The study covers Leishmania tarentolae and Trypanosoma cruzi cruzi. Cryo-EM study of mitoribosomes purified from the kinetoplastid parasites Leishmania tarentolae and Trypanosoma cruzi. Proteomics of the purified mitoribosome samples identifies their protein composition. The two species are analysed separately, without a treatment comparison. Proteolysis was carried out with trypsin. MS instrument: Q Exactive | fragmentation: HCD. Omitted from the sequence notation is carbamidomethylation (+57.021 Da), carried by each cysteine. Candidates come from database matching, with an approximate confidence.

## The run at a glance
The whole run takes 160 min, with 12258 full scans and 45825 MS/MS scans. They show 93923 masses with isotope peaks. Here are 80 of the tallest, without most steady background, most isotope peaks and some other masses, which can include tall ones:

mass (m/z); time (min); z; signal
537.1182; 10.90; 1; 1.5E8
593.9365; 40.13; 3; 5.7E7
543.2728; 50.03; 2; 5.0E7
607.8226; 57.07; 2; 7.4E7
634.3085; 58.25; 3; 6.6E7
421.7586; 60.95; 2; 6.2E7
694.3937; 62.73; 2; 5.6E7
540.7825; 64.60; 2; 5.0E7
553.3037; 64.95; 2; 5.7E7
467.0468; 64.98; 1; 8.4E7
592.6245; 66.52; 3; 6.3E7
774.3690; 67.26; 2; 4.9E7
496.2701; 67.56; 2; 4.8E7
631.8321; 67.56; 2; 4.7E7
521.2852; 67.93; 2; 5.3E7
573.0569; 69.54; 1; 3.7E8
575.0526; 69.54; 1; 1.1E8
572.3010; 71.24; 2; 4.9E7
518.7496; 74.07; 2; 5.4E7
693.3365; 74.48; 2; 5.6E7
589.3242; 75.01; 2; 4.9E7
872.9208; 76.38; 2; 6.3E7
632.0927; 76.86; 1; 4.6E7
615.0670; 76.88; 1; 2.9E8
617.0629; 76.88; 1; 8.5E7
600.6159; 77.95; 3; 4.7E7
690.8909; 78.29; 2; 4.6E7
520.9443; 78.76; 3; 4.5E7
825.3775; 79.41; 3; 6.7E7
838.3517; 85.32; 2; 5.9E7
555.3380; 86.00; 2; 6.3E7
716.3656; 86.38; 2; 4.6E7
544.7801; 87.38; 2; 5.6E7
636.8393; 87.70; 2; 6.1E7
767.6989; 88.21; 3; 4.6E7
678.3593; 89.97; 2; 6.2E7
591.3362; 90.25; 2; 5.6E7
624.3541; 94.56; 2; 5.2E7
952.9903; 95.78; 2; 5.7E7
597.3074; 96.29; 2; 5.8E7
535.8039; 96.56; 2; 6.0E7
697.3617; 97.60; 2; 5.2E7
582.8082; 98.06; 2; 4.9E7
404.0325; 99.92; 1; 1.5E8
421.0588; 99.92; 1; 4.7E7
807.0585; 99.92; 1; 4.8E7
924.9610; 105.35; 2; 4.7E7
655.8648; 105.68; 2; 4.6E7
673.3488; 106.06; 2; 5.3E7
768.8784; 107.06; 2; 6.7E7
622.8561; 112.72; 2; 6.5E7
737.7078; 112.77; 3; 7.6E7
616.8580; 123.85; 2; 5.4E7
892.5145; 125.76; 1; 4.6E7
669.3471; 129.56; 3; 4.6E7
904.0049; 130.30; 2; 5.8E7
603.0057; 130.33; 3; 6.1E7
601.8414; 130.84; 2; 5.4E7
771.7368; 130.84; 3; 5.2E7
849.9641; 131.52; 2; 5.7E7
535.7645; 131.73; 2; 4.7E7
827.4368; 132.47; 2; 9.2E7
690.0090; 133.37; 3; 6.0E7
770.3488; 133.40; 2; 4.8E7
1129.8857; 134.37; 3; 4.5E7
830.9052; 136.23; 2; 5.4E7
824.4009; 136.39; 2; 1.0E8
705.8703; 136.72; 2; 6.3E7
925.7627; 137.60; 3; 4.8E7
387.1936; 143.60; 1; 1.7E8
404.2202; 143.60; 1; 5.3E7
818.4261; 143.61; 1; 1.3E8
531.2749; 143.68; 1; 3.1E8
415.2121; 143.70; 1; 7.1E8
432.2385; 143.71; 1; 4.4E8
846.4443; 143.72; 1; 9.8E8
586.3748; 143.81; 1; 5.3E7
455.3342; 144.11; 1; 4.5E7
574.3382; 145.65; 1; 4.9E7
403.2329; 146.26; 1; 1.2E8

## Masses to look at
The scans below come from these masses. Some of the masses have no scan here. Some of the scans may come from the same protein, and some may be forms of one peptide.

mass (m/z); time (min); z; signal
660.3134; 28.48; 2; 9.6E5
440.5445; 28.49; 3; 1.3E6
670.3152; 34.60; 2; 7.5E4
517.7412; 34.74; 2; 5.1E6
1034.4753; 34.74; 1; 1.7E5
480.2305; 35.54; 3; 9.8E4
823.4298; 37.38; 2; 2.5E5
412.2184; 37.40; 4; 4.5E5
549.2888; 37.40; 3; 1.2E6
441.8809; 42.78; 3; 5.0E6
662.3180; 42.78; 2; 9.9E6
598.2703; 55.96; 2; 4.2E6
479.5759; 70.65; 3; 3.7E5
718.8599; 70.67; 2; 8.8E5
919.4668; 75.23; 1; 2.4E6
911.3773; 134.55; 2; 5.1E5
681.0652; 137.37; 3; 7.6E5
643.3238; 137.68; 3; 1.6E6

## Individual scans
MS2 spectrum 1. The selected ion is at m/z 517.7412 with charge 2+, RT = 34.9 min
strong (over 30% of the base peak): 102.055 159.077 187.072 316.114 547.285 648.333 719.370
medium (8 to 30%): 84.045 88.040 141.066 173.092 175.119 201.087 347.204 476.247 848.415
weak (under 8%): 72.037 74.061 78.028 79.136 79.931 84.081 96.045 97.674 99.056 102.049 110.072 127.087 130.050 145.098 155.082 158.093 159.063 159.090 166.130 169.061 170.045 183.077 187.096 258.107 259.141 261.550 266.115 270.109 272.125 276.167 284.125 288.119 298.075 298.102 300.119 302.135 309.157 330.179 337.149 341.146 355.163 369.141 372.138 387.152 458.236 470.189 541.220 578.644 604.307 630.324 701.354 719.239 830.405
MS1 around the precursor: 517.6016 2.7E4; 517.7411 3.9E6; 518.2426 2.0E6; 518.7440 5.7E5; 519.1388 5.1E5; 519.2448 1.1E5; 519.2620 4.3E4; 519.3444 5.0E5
Suggested sequence: DAEATAEATR (prob. 99%)
Source protein: Large ribosomal subunit protein uL29m (LtaPh_0402500, A0A640K7U3)
Peak assignments: 74.061: imm T, 84.045: imm E-18, 88.040: a(1), 102.055: imm E, 145.098: AT-28 internal, 155.082: AT-18 internal, 158.093: y(1)-17, 159.077: a(2), 169.061: b(2)-18, 173.092: AT internal, 175.119: y(1), 183.077: AE-18 internal, 187.072: b(2), 201.087: AE internal, 259.141: y(2)-17, 272.125: AEA internal, 276.167: y(2), 284.125: EAT-18 internal, 288.119: a(3), 298.102: b(3)-18, 302.135: EAT internal, 316.114: b(3), 330.179: y(3)-17, 347.204: y(3), 369.141: b(4)-18, 387.152: b(4), 458.236: y(4)-18, 470.189: b(5)-18, 476.247: y(4), 547.285: y(5), 630.324: y(6)-18, 648.333: y(6), 701.354: y(7)-18, 719.370: y(7), 830.405: y(8)-18, 848.415: y(8)

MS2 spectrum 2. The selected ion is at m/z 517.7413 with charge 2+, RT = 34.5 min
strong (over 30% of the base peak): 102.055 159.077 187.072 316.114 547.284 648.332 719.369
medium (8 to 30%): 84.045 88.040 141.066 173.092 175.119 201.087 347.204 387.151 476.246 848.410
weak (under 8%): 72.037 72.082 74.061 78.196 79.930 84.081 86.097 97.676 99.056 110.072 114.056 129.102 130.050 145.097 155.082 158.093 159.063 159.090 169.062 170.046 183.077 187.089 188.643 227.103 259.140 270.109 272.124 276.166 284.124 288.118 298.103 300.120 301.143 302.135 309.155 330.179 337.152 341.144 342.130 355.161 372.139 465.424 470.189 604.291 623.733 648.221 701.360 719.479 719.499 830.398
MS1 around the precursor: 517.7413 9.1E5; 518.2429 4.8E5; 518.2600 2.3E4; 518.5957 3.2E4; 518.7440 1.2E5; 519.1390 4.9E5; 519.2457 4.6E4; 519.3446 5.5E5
Same precursor as scan 1 and at about the same time. Shared peaks include that scan's y(1), y(2), y(3), y(4), y(5), y(6), y(7) and y(8).
Suggested sequence: DAEATAEATR (prob. 99%)
Source protein: Large ribosomal subunit protein uL29m (LtaPh_0402500, A0A640K7U3)
Peak assignments: 74.061: imm T, 84.045: imm E-18, 88.040: a(1), 102.055: imm E, 145.097: AT-28 internal, 155.082: AT-18 internal, 158.093: y(1)-17, 159.077: a(2), 169.062: b(2)-18, 173.092: AT internal, 175.119: y(1), 183.077: AE-18 internal, 187.072: b(2), 201.087: AE internal, 259.140: y(2)-17, 272.124: AEA internal, 276.166: y(2), 284.124: EAT-18 internal, 288.118: a(3), 298.103: b(3)-18, 302.135: EAT internal, 316.114: b(3), 330.179: y(3)-17, 347.204: y(3), 387.151: b(4), 470.189: b(5)-18, 476.246: y(4), 547.284: y(5), 648.332: y(6), 701.360: y(7)-18, 719.369: y(7), 830.398: y(8)-18, 848.410: y(8)

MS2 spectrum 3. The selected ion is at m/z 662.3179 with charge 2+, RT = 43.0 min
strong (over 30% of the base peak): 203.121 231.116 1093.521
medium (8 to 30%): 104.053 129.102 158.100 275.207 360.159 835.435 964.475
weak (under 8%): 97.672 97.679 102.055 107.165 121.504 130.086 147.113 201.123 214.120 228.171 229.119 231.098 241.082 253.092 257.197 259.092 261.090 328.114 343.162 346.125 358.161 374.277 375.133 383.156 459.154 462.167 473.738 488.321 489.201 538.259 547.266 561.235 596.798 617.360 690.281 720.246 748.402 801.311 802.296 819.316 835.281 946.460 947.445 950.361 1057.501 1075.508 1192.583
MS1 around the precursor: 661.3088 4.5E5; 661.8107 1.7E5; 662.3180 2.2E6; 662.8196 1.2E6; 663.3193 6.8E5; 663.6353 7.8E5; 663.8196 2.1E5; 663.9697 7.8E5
Suggested sequence: MVEESMENVKK (prob. 99%)
Source protein: Large ribosomal subunit protein uL29m (LtaPh_0402500, A0A640K7U3)
Peak assignments: 102.055: imm E, 104.053: imm M, 129.102: y(1)-18, 130.086: y(1)-17, 147.113: y(1), 201.123: VE-28 internal, 203.121: a(2), 214.120: NV internal, 228.171: VK internal, 229.119: VE internal, 231.098: EE-28 internal, 231.116: b(2), 241.082: EE-18 internal, 257.197: y(2)-18, 259.092: EE internal, 261.090: ME internal, 275.207: y(2), 328.114: EES-18 internal, 343.162: ENV internal, 346.125: EES internal, 358.161: VEE internal, 360.159: b(3), 374.277: y(3), 375.133: MEN internal, 462.167: SMEN internal, 473.738: y(8)-18^2+, 488.321: y(4), 489.201: b(4), 538.259: y(9)-18^2+, 547.266: y(9)^2+, 596.798: y(10)^2+, 617.360: y(5), 748.402: y(6), 835.435: y(7), 946.460: y(8)-18, 947.445: y(8)-17, 950.361: b(8), 964.475: y(8), 1075.508: y(9)-18, 1093.521: y(9), 1192.583: y(10)

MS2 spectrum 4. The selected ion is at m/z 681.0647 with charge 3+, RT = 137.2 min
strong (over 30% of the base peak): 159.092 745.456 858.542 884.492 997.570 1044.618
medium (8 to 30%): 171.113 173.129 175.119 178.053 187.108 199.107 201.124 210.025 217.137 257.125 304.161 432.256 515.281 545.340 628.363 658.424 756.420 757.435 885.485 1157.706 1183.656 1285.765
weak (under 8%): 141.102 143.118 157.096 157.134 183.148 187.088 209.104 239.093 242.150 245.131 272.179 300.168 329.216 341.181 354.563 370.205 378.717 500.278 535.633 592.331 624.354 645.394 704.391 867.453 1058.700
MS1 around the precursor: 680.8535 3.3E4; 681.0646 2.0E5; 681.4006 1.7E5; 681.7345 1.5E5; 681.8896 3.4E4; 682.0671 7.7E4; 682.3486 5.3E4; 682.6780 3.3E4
Suggested sequence: KSLADLQQIWLSLLKER (prob. 99%)
Source protein: Large ribosomal subunit protein uL29m (LtaPh_0402500, A0A640K7U3)
Peak assignments: 159.092: imm W, 173.129: SL-28 internal, 175.119: y(1), 199.107: b(2)-17, 201.124: SL internal, 242.150: LQ internal, 257.125: QQ internal, 300.168: IW internal, 304.161: y(2), 329.216: b(3), 370.205: b(7)-17^2+, 378.717: b(7)^2+, 432.256: y(3), 515.281: b(5), 545.340: y(4), 592.331: b(10)^2+, 628.363: b(6), 658.424: y(5), 745.456: y(6), 756.420: b(7), 858.542: y(7), 867.453: b(8)-17, 884.492: b(8), 997.570: b(9), 1044.618: y(8), 1157.706: y(9), 1183.656: b(10), 1285.765: y(10)

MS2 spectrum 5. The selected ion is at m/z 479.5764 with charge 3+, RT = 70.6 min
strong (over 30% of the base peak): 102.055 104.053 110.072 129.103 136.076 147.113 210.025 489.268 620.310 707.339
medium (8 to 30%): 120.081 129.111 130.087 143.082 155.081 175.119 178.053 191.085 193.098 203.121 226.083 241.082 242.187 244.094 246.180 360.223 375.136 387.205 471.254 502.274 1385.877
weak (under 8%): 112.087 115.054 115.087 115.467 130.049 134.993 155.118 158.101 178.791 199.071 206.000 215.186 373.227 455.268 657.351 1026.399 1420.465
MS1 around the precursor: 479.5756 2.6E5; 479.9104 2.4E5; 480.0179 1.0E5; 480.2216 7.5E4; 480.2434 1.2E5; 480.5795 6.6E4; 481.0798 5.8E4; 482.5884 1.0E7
Suggested sequence: LKMVEESMENVK (prob. 99%)
Source protein: Large ribosomal subunit protein uL29m (LtaPh_0402500, A0A640K7U3)
Peak assignments: 102.055: imm E, 104.053: imm M, 129.103: y(1)-18, 130.087: y(1)-17, 147.113: y(1), 242.187: b(2), 246.180: y(2), 360.223: y(3), 373.227: b(3), 375.136: MEN internal, 455.268: b(4)-17, 471.254: y(4)-18, 489.268: y(4), 620.310: y(5), 707.339: y(6)

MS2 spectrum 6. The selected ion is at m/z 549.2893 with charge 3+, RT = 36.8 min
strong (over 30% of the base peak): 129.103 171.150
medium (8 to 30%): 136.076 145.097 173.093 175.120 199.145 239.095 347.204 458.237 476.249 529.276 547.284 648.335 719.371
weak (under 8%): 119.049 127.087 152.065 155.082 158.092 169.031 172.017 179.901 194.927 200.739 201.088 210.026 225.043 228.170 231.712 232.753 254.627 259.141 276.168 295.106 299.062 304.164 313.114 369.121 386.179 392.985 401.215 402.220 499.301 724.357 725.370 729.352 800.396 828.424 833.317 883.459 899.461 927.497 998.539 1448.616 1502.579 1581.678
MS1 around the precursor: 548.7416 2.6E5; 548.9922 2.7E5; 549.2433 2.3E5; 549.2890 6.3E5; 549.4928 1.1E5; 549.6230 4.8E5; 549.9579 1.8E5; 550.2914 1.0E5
Against scan 2, the neutral mass is about 611.38 Da heavier. Recurring here: that scan's y(1), y(2), y(3), y(4), y(5), y(6) and y(7). Shifted by that mass: scan 2's b(3) to 927.497 (b(8) here), b(4) to 998.539 (b(9) here).
Suggested sequence: VVKERDAEATAEATR (prob. 99%)
Source protein: Large ribosomal subunit protein uL29m (LtaPh_0402500, A0A640K7U3)
Peak assignments: 145.097: AT-28 internal, 155.082: AT-18 internal, 158.092: y(1)-17, 171.150: a(2), 173.093: AT internal, 175.120: y(1), 199.145: b(2), 201.088: AE internal, 228.170: VK internal, 259.141: y(2)-17, 276.168: y(2), 347.204: y(3), 458.237: y(4)-18, 476.249: y(4), 529.276: y(5)-18, 547.284: y(5), 648.335: y(6), 719.371: y(7), 724.357: y(13)^2+, 927.497: b(8), 998.539: b(9)

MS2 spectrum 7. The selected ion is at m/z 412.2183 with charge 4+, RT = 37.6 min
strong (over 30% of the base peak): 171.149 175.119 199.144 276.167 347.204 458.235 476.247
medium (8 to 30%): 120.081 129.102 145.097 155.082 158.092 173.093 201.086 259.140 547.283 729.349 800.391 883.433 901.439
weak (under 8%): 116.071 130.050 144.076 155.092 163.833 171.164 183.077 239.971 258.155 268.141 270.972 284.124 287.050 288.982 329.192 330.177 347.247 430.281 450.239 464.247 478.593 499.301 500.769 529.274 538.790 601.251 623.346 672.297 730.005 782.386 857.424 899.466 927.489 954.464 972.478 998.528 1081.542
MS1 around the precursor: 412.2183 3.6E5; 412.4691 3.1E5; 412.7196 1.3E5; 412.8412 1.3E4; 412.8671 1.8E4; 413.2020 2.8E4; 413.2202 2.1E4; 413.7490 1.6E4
Same neutral mass as scan 6, in a different charge state. Shared peaks include that scan's b(2), b(8), b(9), y(1), y(2), y(3), y(4) and y(5).
Suggested sequence: VVKERDAEATAEATR (prob. 99%)
Source protein: Large ribosomal subunit protein uL29m (LtaPh_0402500, A0A640K7U3)
Peak assignments: 145.097: AT-28 internal, 155.082: AT-18 internal, 158.092: y(1)-17, 171.149: a(2), 173.093: AT internal, 175.119: y(1), 183.077: AE-18 internal, 199.144: b(2), 201.086: AE internal, 258.155: y(2)-18, 259.140: y(2)-17, 276.167: y(2), 329.192: y(3)-18, 330.177: y(3)-17, 347.204: y(3), 458.235: y(4)-18, 464.247: b(8)^2+, 476.247: y(4), 529.274: y(5)-18, 547.283: y(5), 901.439: y(9)-18, 927.489: b(8), 998.528: b(9)

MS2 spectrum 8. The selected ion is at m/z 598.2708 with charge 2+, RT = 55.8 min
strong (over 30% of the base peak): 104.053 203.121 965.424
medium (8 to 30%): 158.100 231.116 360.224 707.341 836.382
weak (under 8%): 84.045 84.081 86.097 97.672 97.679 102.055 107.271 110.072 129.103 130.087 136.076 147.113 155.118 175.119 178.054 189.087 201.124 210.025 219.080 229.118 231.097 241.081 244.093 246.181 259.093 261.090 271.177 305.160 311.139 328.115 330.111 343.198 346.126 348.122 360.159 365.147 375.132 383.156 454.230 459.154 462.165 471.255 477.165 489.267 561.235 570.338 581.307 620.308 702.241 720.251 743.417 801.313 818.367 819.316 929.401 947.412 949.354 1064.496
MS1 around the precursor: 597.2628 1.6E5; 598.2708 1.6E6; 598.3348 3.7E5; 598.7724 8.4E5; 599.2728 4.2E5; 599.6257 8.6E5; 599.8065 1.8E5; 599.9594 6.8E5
Against scan 3, the neutral mass is about 128.09 Da lighter. Recurring here: scan 3's b(2), b(3) and y(1). Moved by the same mass: that scan's y(3) to 246.181 (y(2) here), y(4) to 360.224 (y(3) here), y(5) to 489.267 (y(4) here), y(6) to 620.308 (y(5) here), y(7) to 707.341 (y(6) here).
Suggested sequence: MVEESMENVK (prob. 99%)
Source protein: Large ribosomal subunit protein uL29m (LtaPh_0402500, A0A640K7U3)
Peak assignments: 84.045: imm E-18, 84.081: imm K-17, 102.055: imm E, 104.053: imm M, 129.103: y(1)-18, 130.087: y(1)-17, 147.113: y(1), 201.124: VE-28 internal, 203.121: a(2), 219.080: SM internal, 229.118: VE internal, 231.097: EE-28 internal, 231.116: b(2), 241.081: EE-18 internal, 244.093: EN internal, 246.181: y(2), 259.093: EE internal, 261.090: ME internal, 328.115: EES-18 internal, 330.111: ESM-18 internal, 343.198: y(3)-17, 346.126: EES internal, 348.122: ESM internal, 360.159: b(3), 360.224: y(3), 375.132: MEN internal, 462.165: SMEN internal, 471.255: y(4)-18, 477.165: EESM internal, 489.267: y(4), 620.308: y(5), 707.341: y(6), 818.367: y(7)-18, 836.382: y(7), 947.412: y(8)-18, 965.424: y(8), 1064.496: y(9)

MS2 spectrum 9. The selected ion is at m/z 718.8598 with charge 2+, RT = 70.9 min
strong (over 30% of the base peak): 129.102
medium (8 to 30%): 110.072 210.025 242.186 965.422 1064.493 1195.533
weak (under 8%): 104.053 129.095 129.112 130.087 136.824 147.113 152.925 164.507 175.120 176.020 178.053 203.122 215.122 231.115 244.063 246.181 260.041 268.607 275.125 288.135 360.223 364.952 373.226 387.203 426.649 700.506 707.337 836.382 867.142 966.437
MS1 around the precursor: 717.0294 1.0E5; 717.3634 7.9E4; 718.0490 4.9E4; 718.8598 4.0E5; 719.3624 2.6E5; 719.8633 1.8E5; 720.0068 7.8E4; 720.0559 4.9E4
Same neutral mass as scan 5, in a different charge state and at about the same time. The peaks in common include scan 5's b(2), b(3), y(1), y(2), y(3) and y(6).
Suggested sequence: LKMVEESMENVK (prob. 99%)
Source protein: Large ribosomal subunit protein uL29m (LtaPh_0402500, A0A640K7U3)
Peak assignments: 104.053: imm M, 129.102: y(1)-18, 130.087: y(1)-17, 147.113: y(1), 242.186: b(2), 246.181: y(2), 360.223: y(3), 373.226: b(3), 707.337: y(6), 836.382: y(7), 965.422: y(8), 1064.493: y(9), 1195.533: y(10)

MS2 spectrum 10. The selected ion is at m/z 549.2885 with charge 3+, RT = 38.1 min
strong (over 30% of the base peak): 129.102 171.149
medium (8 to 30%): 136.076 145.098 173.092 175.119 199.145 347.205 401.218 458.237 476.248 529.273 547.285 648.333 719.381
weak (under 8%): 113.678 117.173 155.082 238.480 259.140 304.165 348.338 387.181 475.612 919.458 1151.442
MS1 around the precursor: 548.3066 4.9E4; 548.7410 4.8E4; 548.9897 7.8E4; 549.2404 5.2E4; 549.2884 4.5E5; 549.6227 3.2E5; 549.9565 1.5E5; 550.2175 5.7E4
Same neutral mass as scan 7, at another charge. Shared peaks include scan 7's b(2), y(1), y(3), y(4) and y(5).
Suggested sequence: VVKERDAEATAEATR (prob. 99%)
Source protein: Large ribosomal subunit protein uL29m (LtaPh_0402500, A0A640K7U3)
Peak assignments: 145.098: AT-28 internal, 155.082: AT-18 internal, 171.149: a(2), 173.092: AT internal, 175.119: y(1), 199.145: b(2), 259.140: y(2)-17, 347.205: y(3), 458.237: y(4)-18, 476.248: y(4), 529.273: y(5)-18, 547.285: y(5), 648.333: y(6), 919.458: y(9)

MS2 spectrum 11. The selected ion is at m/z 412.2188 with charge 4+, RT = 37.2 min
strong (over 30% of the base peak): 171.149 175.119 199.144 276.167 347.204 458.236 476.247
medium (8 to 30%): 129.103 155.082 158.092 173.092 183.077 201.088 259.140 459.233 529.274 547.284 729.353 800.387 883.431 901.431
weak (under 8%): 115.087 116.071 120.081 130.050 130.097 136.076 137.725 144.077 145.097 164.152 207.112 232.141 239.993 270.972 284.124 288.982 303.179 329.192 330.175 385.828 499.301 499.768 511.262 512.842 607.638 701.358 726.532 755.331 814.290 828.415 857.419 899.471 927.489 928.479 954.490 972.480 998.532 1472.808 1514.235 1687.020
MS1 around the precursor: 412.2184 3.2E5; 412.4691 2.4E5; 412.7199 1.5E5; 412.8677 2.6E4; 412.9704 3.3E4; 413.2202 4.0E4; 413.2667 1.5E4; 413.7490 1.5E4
The same neutral mass as scan 6, in a different charge state and at about the same time. The peaks in common include that scan's b(2), b(8), b(9), y(1), y(2), y(3), y(4) and y(5).
Suggested sequence: VVKERDAEATAEATR (prob. 99%)
Source protein: Large ribosomal subunit protein uL29m (LtaPh_0402500, A0A640K7U3)
Peak assignments: 145.097: AT-28 internal, 155.082: AT-18 internal, 158.092: y(1)-17, 171.149: a(2), 173.092: AT internal, 175.119: y(1), 183.077: AE-18 internal, 199.144: b(2), 201.088: AE internal, 259.140: y(2)-17, 276.167: y(2), 329.192: y(3)-18, 330.175: y(3)-17, 347.204: y(3), 458.236: y(4)-18, 476.247: y(4), 499.768: b(9)^2+, 529.274: y(5)-18, 547.284: y(5), 701.358: y(7)-18, 901.431: y(9)-18, 927.489: b(8), 998.532: b(9)

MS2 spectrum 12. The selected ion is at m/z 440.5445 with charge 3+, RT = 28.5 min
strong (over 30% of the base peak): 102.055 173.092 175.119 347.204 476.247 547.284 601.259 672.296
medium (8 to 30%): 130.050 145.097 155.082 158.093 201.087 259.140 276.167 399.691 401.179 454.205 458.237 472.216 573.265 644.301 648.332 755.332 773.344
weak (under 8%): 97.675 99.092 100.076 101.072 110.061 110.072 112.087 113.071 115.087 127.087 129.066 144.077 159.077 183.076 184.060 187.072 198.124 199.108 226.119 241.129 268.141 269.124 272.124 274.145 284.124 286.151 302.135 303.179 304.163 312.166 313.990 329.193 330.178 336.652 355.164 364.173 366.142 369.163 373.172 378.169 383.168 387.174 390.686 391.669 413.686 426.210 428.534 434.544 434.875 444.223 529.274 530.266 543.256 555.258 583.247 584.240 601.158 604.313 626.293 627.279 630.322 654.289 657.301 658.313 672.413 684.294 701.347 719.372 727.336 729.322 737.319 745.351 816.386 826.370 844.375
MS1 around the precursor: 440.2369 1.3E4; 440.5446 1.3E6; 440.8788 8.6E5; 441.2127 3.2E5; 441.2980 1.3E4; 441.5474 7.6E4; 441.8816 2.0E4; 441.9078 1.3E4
Relative to scan 2, the neutral mass is about 285.14 Da heavier. Shared peaks include scan 2's y(1), y(2), y(3), y(4), y(5), y(6) and y(7). Shifted by that mass: that scan's b(2) to 472.216 (b(4) here), b(3) to 601.259 (b(5) here), b(4) to 672.296 (b(6) here).
Suggested sequence: ERDAEATAEATR (prob. 99%)
Source protein: Large ribosomal subunit protein uL29m (LtaPh_0402500, A0A640K7U3)
Peak assignments: 102.055: a(1), 112.087: imm R-17, 145.097: AT-28 internal, 155.082: AT-18 internal, 158.093: y(1)-17, 159.077: DA-28 internal, 173.092: AT internal, 175.119: y(1), 183.076: AE-18 internal, 187.072: DA internal, 201.087: AE internal, 259.140: y(2)-17, 268.141: b(2)-18, 269.124: b(2)-17, 272.124: AEA internal, 274.145: y(5)^2+, 276.167: y(2), 284.124: EAT-18 internal, 286.151: b(2), 302.135: EAT internal, 329.193: y(3)-18, 330.178: y(3)-17, 336.652: b(6)^2+, 347.204: y(3), 373.172: AEAT internal, 378.169: b(7)-18^2+, 383.168: b(3)-18, 387.174: b(7)^2+, 401.179: b(3), 413.686: b(8)-18^2+, 434.544: p-18^3+, 444.223: a(4), 454.205: b(4)-18, 458.237: y(4)-18, 472.216: b(4), 476.247: y(4), 529.274: y(5)-18, 547.284: y(5), 573.265: a(5), 583.247: b(5)-18, 601.259: b(5), 630.322: y(6)-18, 644.301: a(6), 648.332: y(6), 654.289: b(6)-18, 672.296: b(6), 719.372: y(7), 745.351: a(7), 755.332: b(7)-18, 773.344: b(7), 816.386: a(8), 826.370: b(8)-18, 844.375: b(8)

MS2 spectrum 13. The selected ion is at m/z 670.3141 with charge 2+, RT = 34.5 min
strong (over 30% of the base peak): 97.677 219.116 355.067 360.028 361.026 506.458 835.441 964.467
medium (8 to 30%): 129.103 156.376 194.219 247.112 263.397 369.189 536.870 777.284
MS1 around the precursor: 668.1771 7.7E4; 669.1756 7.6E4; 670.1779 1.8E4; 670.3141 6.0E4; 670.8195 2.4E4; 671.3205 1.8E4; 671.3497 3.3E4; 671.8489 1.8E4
Compared with scan 3, this peptide measures about 15.99 Da heavier. Recurring here: scan 3's y(7) and y(8). Moved by the same mass: that scan's b(2) to 247.112.
Suggested sequence: M[+15.9949]VEESMENVKK (prob. 90%)
Source protein: Large ribosomal subunit protein uL29m (LtaPh_0402500, A0A640K7U3)
Peak assignments: 129.103: y(1)-18, 219.116: a(2), 247.112: b(2), 835.441: y(7), 964.467: y(8)

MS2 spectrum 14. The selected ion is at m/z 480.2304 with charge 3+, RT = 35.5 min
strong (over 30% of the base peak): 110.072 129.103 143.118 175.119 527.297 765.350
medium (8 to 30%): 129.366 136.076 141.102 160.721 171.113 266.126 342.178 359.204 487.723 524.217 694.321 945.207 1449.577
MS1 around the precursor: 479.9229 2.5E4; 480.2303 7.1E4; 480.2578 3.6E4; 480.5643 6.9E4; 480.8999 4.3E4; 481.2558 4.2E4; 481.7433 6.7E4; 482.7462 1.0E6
Suggested sequence: HQEELGAM[+15.9949]PAPSR (prob. 99%)
Source protein: Large ribosomal subunit protein uL29m (LtaPh_0402500, A0A640K7U3)
Peak assignments: 110.072: imm H, 143.118: LG-28 internal, 171.113: LG internal, 175.119: y(1), 266.126: b(2), 342.178: y(3)-17, 359.204: y(3), 524.217: b(4), 527.297: y(5), 694.321: b(6), 765.350: b(7)

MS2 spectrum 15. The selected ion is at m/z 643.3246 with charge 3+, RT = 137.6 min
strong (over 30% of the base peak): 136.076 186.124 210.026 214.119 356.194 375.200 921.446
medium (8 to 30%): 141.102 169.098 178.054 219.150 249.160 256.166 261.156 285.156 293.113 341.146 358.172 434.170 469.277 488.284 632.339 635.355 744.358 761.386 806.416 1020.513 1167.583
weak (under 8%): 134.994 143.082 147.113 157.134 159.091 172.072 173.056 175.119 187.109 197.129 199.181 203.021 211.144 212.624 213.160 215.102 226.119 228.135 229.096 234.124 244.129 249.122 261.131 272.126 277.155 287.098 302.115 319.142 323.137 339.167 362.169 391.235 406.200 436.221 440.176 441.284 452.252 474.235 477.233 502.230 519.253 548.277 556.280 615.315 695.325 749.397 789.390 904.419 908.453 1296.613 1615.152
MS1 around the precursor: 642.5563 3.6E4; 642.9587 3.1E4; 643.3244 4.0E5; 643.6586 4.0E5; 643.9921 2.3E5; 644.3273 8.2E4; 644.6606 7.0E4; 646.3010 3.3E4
Suggested sequence: NVAALYEFVDGNFLNNK (prob. 99%)
Source protein: Large ribosomal subunit protein uL29m (LtaPh_0402500, A0A640K7U3)
Peak assignments: 136.076: imm Y, 143.082: AA internal, 147.113: y(1), 172.072: GN internal, 173.056: DG internal, 186.124: a(2), 187.109: VD-28 internal, 214.119: b(2), 215.102: VD internal, 228.135: LN internal, 229.096: NN internal, 244.129: y(2)-17, 249.160: LY-28 internal, 256.166: AAL internal, 261.156: y(2), 272.126: VDG internal, 277.155: LY internal, 285.156: b(3), 287.098: DGN internal, 293.113: YE internal, 319.142: GNF internal, 339.167: b(4)-17, 356.194: b(4), 358.172: y(3)-17, 362.169: FVD internal, 375.200: y(3), 406.200: LYE internal, 434.170: DGNF internal, 441.284: a(5), 452.252: b(5)-17, 469.277: b(5), 477.233: ALYE internal, 488.284: y(4), 615.315: b(6)-17, 632.339: b(6), 635.355: y(5), 744.358: b(7)-17, 749.397: y(6), 761.386: b(7), 789.390: y(7)-17, 806.416: y(7), 904.419: y(8)-17, 908.453: b(8), 921.446: y(8), 1020.513: y(9), 1167.583: y(10)

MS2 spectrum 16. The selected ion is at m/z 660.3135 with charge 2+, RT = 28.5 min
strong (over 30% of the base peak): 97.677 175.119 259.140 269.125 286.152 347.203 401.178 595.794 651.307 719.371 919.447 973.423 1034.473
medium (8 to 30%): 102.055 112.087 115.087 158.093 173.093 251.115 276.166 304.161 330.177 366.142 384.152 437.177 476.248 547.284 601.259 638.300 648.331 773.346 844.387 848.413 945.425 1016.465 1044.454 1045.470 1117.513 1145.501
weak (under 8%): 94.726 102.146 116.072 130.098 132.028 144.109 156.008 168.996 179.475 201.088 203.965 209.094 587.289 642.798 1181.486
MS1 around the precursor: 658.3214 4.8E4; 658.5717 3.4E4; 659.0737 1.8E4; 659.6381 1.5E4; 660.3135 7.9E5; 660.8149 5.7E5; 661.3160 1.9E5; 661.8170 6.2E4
The same neutral mass as scan 12, at another charge and at about the same time. Recurring here: scan 12's b(8), y(1), y(2), y(3), y(4), y(5), y(6) and y(7).
Suggested sequence: ERDAEATAEATR (prob. 99%)
Source protein: Large ribosomal subunit protein uL29m (LtaPh_0402500, A0A640K7U3)
Peak assignments: 102.055: a(1), 112.087: imm R-17, 158.093: y(1)-17, 173.093: AT internal, 175.119: y(1), 201.088: AE internal, 259.140: y(2)-17, 269.125: b(2)-17, 276.166: y(2), 286.152: b(2), 330.177: y(3)-17, 347.203: y(3), 384.152: b(3)-17, 401.178: b(3), 476.248: y(4), 547.284: y(5), 595.794: y(11)^2+, 601.259: b(5), 648.331: y(6), 651.307: p-18^2+, 719.371: y(7), 773.346: b(7), 844.387: b(8), 848.413: y(8), 919.447: y(9), 945.425: a(9), 973.423: b(9), 1016.465: y(10)-18, 1034.473: y(10), 1044.454: b(10), 1117.513: a(11), 1145.501: b(11)

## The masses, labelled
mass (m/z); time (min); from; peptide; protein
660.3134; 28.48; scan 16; ERDAEATAEATR; Large ribosomal subunit protein uL29m (A0A640K7U3)
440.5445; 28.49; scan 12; ERDAEATAEATR; Large ribosomal subunit protein uL29m (A0A640K7U3)
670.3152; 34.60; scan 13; M[+15.9949]VEESMENVKK; Large ribosomal subunit protein uL29m (A0A640K7U3)
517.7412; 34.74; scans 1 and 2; DAEATAEATR; Large ribosomal subunit protein uL29m (A0A640K7U3)
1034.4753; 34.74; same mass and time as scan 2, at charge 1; DAEATAEATR; Large ribosomal subunit protein uL29m (A0A640K7U3)
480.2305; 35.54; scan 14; HQEELGAM[+15.9949]PAPSR; Large ribosomal subunit protein uL29m (A0A640K7U3)
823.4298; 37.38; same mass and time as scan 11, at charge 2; VVKERDAEATAEATR; Large ribosomal subunit protein uL29m (A0A640K7U3)
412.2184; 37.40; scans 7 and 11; VVKERDAEATAEATR; Large ribosomal subunit protein uL29m (A0A640K7U3)
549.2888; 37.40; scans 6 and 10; VVKERDAEATAEATR; Large ribosomal subunit protein uL29m (A0A640K7U3)
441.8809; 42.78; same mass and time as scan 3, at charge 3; MVEESMENVKK; Large ribosomal subunit protein uL29m (A0A640K7U3)
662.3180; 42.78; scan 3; MVEESMENVKK; Large ribosomal subunit protein uL29m (A0A640K7U3)
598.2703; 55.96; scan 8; MVEESMENVK; Large ribosomal subunit protein uL29m (A0A640K7U3)
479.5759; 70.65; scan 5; LKMVEESMENVK; Large ribosomal subunit protein uL29m (A0A640K7U3)
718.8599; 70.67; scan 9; LKMVEESMENVK; Large ribosomal subunit protein uL29m (A0A640K7U3)
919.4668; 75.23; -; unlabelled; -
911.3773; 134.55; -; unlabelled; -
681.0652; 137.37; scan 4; KSLADLQQIWLSLLKER; Large ribosomal subunit protein uL29m (A0A640K7U3)
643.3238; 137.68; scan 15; NVAALYEFVDGNFLNNK; Large ribosomal subunit protein uL29m (A0A640K7U3)

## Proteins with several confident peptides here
- Scans 1, 2, 3, 4, 5, 6, 7, 8, 9, 10, 11, 12, 13, 14, 15 and 16: 9 peptides of Large ribosomal subunit protein uL29m (LtaPh_0402500, A0A640K7U3). These scans cover residues 9-25, 42-58 and 71-111 of its 480 residues.